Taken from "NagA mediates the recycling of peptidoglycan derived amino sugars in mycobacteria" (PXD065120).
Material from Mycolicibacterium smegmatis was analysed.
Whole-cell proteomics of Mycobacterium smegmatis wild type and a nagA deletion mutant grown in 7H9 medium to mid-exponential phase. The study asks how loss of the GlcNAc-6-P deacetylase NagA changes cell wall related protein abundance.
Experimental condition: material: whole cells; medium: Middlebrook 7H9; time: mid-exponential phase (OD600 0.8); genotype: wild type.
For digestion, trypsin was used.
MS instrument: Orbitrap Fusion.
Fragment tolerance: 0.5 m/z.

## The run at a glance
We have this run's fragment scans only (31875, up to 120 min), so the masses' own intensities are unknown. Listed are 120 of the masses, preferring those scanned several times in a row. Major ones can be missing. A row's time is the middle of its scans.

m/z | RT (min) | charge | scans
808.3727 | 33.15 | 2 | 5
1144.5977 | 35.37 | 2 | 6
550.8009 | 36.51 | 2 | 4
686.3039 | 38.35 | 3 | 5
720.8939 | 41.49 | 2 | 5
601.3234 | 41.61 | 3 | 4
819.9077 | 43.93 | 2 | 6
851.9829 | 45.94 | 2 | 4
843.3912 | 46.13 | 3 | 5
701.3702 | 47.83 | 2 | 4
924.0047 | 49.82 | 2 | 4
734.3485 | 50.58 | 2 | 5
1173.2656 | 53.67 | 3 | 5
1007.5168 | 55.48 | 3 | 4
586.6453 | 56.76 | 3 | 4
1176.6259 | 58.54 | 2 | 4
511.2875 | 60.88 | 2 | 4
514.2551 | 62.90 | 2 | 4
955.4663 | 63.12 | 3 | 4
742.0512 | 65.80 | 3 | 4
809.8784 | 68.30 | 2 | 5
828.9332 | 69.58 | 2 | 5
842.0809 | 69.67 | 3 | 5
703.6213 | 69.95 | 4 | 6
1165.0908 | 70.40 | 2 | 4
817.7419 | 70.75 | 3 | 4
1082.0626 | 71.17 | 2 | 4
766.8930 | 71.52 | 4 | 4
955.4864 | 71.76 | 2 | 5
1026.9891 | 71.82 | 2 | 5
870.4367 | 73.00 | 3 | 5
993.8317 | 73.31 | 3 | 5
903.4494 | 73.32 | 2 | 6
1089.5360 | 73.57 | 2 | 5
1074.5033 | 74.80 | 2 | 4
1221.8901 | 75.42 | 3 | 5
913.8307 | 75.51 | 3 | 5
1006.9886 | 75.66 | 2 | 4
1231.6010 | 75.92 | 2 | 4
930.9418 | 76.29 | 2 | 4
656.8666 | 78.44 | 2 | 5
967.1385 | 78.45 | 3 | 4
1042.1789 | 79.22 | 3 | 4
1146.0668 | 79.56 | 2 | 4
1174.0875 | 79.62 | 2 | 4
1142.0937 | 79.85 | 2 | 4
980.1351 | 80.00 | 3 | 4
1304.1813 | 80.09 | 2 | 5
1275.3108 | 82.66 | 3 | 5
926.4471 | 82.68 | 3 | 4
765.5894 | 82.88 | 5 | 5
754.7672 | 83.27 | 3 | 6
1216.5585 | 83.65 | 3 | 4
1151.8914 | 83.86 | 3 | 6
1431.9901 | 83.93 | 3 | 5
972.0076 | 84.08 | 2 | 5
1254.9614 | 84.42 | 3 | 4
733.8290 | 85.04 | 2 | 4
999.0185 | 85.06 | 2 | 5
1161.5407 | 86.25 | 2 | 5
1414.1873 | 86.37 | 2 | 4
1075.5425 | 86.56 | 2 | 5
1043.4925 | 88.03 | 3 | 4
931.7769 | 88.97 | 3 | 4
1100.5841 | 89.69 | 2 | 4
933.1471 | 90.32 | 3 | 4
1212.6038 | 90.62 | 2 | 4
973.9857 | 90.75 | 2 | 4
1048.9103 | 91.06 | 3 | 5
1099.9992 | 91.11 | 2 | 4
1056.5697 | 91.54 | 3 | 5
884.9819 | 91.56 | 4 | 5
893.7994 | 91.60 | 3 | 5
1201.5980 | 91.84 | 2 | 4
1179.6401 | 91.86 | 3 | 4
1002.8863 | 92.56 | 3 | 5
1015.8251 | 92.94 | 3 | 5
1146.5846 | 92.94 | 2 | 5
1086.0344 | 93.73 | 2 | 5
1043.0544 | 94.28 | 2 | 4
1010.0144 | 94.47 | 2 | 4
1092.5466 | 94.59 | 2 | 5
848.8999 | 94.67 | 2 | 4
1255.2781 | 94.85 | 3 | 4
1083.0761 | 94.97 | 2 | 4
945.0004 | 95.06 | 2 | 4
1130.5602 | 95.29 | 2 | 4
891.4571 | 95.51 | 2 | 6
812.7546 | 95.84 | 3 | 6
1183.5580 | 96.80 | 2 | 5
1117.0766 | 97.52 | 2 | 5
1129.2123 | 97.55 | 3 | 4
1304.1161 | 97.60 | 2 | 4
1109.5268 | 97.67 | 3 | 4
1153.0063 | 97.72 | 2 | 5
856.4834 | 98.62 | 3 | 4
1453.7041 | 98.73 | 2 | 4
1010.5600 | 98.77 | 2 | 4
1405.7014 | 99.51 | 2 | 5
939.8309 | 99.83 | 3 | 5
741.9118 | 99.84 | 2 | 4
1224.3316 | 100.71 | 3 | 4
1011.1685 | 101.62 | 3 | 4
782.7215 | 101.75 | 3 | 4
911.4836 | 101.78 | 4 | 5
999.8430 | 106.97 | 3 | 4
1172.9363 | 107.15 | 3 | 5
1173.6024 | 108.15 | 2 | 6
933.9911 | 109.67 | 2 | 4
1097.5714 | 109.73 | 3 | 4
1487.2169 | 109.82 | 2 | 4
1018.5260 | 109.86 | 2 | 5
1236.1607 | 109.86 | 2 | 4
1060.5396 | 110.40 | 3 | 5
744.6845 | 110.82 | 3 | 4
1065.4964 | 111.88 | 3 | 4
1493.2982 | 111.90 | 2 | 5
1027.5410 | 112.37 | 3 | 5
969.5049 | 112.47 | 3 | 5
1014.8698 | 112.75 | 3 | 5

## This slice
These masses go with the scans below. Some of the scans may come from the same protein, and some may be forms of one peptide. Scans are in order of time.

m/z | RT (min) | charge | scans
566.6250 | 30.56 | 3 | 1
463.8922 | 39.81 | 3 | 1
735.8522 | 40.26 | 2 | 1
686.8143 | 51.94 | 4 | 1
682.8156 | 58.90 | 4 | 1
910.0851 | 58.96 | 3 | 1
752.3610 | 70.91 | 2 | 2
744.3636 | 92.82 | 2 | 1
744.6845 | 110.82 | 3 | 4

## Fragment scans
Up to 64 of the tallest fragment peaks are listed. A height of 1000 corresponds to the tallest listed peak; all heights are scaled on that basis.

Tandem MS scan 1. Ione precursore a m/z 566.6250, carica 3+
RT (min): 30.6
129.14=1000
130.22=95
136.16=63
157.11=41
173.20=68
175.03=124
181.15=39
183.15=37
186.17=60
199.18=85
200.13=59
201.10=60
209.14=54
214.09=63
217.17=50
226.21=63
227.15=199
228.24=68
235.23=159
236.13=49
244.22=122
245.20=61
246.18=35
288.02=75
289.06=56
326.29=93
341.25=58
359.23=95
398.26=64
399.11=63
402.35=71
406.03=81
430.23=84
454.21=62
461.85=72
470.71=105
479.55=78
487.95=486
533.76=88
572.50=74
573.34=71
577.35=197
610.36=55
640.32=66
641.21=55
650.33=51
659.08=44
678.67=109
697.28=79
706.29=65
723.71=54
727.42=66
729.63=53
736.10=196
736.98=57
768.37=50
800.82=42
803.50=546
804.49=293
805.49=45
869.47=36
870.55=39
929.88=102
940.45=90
Ranking:
1) VKDGDATAHPEFAIAR, 99%
Protein: CMP/dCMP deaminase, zinc-binding protein (MSMEI_3493, I7G9Z0)
Identified fragments:
803.50,y7+
487.95,b10-H2O++
804.49,y7+ isotope
577.35,y5+
736.10,y14++
175.03,y1+
678.67,y13++
470.71,y8++
359.23,y3+
940.45,y8+
533.76,y15+++
430.23,y4+
706.29,y6+
341.25,y3-H2O+
157.11,y1-H2O+

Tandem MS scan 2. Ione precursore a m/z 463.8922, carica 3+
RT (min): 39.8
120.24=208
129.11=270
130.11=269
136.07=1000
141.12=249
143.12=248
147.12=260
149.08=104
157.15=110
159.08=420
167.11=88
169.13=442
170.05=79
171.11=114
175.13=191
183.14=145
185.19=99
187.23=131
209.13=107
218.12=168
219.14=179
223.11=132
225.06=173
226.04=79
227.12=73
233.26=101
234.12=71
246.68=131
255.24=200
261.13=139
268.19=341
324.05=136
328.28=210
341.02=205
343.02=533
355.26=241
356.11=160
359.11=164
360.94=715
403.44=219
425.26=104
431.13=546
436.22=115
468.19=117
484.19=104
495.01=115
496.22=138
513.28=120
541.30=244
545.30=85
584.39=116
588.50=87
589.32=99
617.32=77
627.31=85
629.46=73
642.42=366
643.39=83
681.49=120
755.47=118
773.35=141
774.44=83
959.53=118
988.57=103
Ranking:
1) YPAVWMTGEHAK, 99%
Protein: FeS assembly protein SufB (sufB, A0QWZ9)
Identified fragments:
136.07,imm. Y
431.13,b4+
159.08,imm. W
642.42,y6+
129.11,y1-H2O+
147.12,y1+
541.30,y5+
355.26,y3+
218.12,y2+
773.35,y7+
261.13,b2+
959.53,y8+
484.19,y4+
425.26,b7++
589.32,a5+
643.39,y6+ isotope
774.44,y7+ isotope
617.32,b5+

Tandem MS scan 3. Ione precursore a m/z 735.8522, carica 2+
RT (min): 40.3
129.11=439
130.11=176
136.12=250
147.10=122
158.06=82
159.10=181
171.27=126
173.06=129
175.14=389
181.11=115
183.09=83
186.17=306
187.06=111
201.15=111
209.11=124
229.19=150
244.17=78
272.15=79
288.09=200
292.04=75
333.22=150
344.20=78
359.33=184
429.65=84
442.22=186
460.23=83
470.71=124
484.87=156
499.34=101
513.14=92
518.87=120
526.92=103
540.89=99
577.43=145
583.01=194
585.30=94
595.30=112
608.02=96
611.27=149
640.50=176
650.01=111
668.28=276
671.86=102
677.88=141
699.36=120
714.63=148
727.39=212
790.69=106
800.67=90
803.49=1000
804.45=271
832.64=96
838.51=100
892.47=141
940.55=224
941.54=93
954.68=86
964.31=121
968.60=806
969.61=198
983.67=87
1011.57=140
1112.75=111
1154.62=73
Compared with scan 1, the neutral mass is about 227.16 Da lighter. Shared peaks include scan 1's y1+, y3+, y5+, y7+ and y8+.
Ranking:
1) DGDATAHPEFAIAR, 99%
Protein: CMP/dCMP deaminase, zinc-binding protein (MSMEI_3493, I7G9Z0)
Identified fragments:
803.49,y7+
175.14,y1+
668.28,b7+
804.45,y7+ isotope
940.55,y8+
288.09,b3+
442.22,b5-H2O+
359.33,y3+
229.19,y2-NH3+
577.43,y5+
1011.57,y9+
173.06,b2+
650.01,y12++
1112.75,y10+
941.54,y8+ isotope
513.14,b6-H2O+
460.23,b5+

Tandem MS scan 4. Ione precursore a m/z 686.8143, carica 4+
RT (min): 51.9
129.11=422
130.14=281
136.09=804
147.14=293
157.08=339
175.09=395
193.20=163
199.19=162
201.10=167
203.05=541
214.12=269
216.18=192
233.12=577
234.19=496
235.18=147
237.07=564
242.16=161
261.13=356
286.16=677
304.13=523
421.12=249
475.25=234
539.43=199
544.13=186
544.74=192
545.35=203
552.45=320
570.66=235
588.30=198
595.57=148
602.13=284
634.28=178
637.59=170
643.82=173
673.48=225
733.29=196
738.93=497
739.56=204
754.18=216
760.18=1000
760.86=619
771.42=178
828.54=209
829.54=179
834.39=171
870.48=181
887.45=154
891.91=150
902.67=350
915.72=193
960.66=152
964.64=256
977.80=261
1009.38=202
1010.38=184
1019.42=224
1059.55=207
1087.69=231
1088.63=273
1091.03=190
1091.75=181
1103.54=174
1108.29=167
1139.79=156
Ranking:
1) SDTYPYVDIREDDVTM[Oxidation]GHEATVSK, 99%
Protein: FeS assembly protein SufB (sufB, A0QWZ9)
Identified fragments:
760.18,y20+++
136.09,imm. Y
286.16,b3-H2O+
203.05,b2+
304.13,b3+
129.11,y1-H2O+
175.09,a2+
902.67,y16++
147.14,y1+
602.13,y16+++
673.48,y18+++
828.54,y8+
1059.55,y10-NH3+
1009.38,y18++
588.30,y11++
216.18,y2-H2O+
1091.03,y19++
634.28,y6+
771.42,y7+
1139.79,y20++

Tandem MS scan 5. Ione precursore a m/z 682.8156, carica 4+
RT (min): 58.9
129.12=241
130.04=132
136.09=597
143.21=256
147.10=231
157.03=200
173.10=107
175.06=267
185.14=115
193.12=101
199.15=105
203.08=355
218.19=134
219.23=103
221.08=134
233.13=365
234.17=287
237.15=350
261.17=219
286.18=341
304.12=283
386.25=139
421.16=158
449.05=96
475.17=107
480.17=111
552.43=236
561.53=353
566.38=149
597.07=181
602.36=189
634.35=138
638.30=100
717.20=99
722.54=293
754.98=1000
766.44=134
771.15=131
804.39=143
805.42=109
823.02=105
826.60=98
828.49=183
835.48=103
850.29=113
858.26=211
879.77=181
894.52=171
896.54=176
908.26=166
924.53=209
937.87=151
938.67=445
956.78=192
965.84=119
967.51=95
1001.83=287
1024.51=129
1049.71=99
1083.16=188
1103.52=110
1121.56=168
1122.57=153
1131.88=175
Against scan 4, this peptide measures about 15.99 Da lighter. The peaks in common include scan 4's b2+, b3+, y1+, y6+ and y8+. Shifted by that mass, divided by the ion's charge: that scan's y16++ to 894.52, y18++ to 1001.83, y19++ to 1083.16, y20++ to 1131.88, y20+++ to 754.98.
Ranking:
1) SDTYPYVDIREDDVTMGHEATVSK, 99%
Protein: FeS assembly protein SufB (sufB, A0QWZ9)
Identified fragments:
754.98,y20+++
136.09,imm. Y
203.08,b2+
286.18,b3-H2O+
1001.83,y18++
234.17,y2+
304.12,b3+
175.06,a2+
129.12,y1-H2O+
147.10,y1+
1083.16,y19++
828.49,y8+
1131.88,y20++
894.52,y16++
386.25,y7++
634.35,y6+
1103.52,b19-H2O++
638.30,y12++

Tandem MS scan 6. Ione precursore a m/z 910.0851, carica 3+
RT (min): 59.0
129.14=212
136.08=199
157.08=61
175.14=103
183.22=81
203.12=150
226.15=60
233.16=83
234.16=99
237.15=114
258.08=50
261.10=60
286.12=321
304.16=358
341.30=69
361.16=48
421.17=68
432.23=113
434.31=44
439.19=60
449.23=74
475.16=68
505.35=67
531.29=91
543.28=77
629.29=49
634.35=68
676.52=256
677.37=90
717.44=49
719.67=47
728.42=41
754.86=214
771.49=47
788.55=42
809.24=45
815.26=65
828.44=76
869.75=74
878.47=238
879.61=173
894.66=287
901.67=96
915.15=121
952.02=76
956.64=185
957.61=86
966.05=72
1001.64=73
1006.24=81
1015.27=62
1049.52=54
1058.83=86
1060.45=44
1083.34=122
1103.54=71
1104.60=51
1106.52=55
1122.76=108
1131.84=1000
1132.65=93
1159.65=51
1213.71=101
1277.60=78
The same neutral mass as scan 5, in a different charge state and at about the same time. Shared peaks include scan 5's y2+, y6+, y8+, y16++, y18++, y19++, y20++ and y20+++.
Ranking:
1) SDTYPYVDIREDDVTMGHEATVSK, 99%
Protein: FeS assembly protein SufB (sufB, A0QWZ9)
Identified fragments:
1131.84,y20++
304.16,b3+
286.12,b3-H2O+
894.66,y16++
754.86,y20+++
129.14,y1-H2O+
136.08,imm. Y
203.12,b2+
1083.34,y19++
1122.76,y20-H2O++
175.14,a2+
234.16,y2+
952.02,y17++
828.44,y8+
449.23,b4-H2O+
1001.64,y18++
1103.54,b19-H2O++
634.35,y6+
505.35,y5+
439.19,a4+
1159.65,y11+
771.49,y7+
1060.45,y10+
434.31,y4+

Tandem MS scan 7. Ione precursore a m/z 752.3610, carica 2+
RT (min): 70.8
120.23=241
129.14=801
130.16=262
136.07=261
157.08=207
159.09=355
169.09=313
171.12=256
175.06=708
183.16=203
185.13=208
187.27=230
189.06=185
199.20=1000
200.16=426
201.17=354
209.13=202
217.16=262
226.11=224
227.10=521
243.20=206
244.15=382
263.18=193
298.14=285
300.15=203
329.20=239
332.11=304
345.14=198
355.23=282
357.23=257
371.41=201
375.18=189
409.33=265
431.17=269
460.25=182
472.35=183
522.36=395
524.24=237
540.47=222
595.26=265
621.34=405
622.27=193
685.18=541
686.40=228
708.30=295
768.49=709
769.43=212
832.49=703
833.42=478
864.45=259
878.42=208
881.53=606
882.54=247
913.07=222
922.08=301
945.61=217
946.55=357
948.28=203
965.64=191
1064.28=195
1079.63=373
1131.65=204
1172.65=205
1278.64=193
Ranking:
1) VSEDQLFYLM[Oxidation]SR, 99%
Protein: FeS assembly protein SufB (sufB, A0QWZ9)
Identified fragments:
175.06,y1+
832.49,y6+
685.18,y5+
833.42,y6+ isotope
522.36,y4+
159.09,a2+
169.09,b2-H2O+
298.14,b3-H2O+
431.17,b4+
409.33,y3+
136.07,imm. Y
120.23,imm. F
187.27,b2+
945.61,y7+
157.08,y1-H2O+

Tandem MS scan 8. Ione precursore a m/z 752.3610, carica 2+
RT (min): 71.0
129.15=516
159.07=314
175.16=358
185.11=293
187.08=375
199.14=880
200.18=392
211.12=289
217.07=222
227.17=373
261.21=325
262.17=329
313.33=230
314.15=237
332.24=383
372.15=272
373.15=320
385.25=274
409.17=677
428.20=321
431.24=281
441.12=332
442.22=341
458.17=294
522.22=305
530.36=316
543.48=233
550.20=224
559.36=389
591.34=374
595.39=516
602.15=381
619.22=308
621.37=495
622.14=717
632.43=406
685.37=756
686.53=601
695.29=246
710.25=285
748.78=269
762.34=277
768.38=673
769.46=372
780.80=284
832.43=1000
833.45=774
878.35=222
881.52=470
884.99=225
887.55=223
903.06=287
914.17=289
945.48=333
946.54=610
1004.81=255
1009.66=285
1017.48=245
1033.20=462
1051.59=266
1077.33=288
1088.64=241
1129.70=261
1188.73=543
Same precursor as scan 7 and at about the same time. Recurring here: scan 7's b2+, b4+, y1+, y3+, y4+, y5+, y6+ and y7+.
Ranking:
1) VSEDQLFYLM[Oxidation]SR, 99%
Protein: FeS assembly protein SufB (sufB, A0QWZ9)
Identified fragments:
832.43,y6+
685.37,y5+
409.17,y3+
1188.73,y9+
559.36,b5+
187.08,b2+
175.16,y1+
945.48,y7+
262.17,y2+
159.07,a2+
522.22,y4+
431.24,b4+

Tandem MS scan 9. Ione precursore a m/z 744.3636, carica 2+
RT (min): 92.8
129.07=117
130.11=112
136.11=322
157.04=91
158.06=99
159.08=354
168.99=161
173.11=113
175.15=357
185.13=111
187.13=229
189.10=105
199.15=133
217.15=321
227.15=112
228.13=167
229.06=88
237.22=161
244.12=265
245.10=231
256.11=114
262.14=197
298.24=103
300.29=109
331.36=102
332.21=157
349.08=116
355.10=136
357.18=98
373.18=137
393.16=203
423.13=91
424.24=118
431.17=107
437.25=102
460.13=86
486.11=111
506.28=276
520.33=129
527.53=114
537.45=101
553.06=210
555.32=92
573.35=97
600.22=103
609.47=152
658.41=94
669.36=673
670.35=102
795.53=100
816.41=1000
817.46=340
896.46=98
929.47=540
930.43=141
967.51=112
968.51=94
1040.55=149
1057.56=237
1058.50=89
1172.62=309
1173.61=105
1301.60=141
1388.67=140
Against scan 7, the neutral mass is about 15.99 Da lighter. Shared peaks include scan 7's b2+, b4+ and y1+. Shifted by that mass: scan 7's y3+ to 393.16, y4+ to 506.28, y5+ to 669.36, y6+ to 816.41, y7+ to 929.47.
Ranking:
1) VSEDQLFYLMSR, 99%
Protein: FeS assembly protein SufB (sufB, A0QWZ9)
Identified fragments:
816.41,y6+
669.36,y5+
929.47,y7+
175.15,y1+
159.08,a2+
817.46,y6+ isotope
136.11,imm. Y
1172.62,y9+
506.28,y4+
244.12,y2-H2O+
1057.56,y8+
187.13,b2+
393.16,y3+
262.14,y2+
1040.55,y8-NH3+
1301.60,y10+
930.43,y7+ isotope
1388.67,y11+
431.17,b4+
1173.61,y9+ isotope
298.24,b3-H2O+
670.35,y5+ isotope
158.06,y1-NH3+
157.04,y1-H2O+
1058.50,y8+ isotope

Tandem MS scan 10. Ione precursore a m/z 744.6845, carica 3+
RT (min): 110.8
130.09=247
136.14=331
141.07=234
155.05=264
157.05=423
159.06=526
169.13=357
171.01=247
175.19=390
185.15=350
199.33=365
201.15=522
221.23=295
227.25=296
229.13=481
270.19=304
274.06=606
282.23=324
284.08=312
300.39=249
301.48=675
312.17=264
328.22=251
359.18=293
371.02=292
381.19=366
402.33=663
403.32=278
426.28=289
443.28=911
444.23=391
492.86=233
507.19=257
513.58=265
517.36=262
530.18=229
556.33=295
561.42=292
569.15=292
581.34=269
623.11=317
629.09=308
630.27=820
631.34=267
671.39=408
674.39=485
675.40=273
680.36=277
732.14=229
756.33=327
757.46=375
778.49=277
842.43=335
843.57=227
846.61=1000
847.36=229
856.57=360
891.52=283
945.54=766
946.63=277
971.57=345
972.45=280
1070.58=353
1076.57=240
Ranking:
1) DWVDGENPYAMVVEALGGPGR, 35%
2) none of these, 65%
Protein: Dipeptidase pepE (pepE, I7GCC9), if the peptide is right
Identified fragments:
443.28,y5+
274.06,a2+
159.06,imm. W
157.05,y1-H2O+
175.19,y1+
136.14,imm. Y
756.33,y8+
556.33,y6+
426.28,y5-NH3+
680.36,b12-H2O++
312.17,y3-NH3+
1076.57,b9+

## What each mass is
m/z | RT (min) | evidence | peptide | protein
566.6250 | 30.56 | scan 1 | VKDGDATAHPEFAIAR | CMP/dCMP deaminase, zinc-binding protein (I7G9Z0)
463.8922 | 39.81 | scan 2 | YPAVWMTGEHAK | sufB
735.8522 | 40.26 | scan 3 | DGDATAHPEFAIAR | CMP/dCMP deaminase, zinc-binding protein (I7G9Z0)
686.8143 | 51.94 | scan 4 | SDTYPYVDIREDDVTM[Oxidation]GHEATVSK | sufB
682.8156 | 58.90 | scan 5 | SDTYPYVDIREDDVTMGHEATVSK | sufB
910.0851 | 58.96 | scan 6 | SDTYPYVDIREDDVTMGHEATVSK | sufB
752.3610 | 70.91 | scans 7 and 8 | VSEDQLFYLM[Oxidation]SR | sufB
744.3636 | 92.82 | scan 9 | VSEDQLFYLMSR | sufB
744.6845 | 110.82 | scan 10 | DWVDGENPYAMVVEALGGPGR (only a guess) | pepE, if the peptide is right

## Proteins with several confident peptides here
- Scans 1 and 3: 2 peptides of CMP/dCMP deaminase, zinc-binding protein (MSMEI_3493, I7G9Z0). These scans cover residues 48-63 of its 159 residues.
- Scans 2, 4, 5, 6, 7, 8 and 9: 3 peptides of FeS assembly protein SufB (sufB, A0QWZ9). These scans cover residues 311-322 and 398-433 of its 477 residues.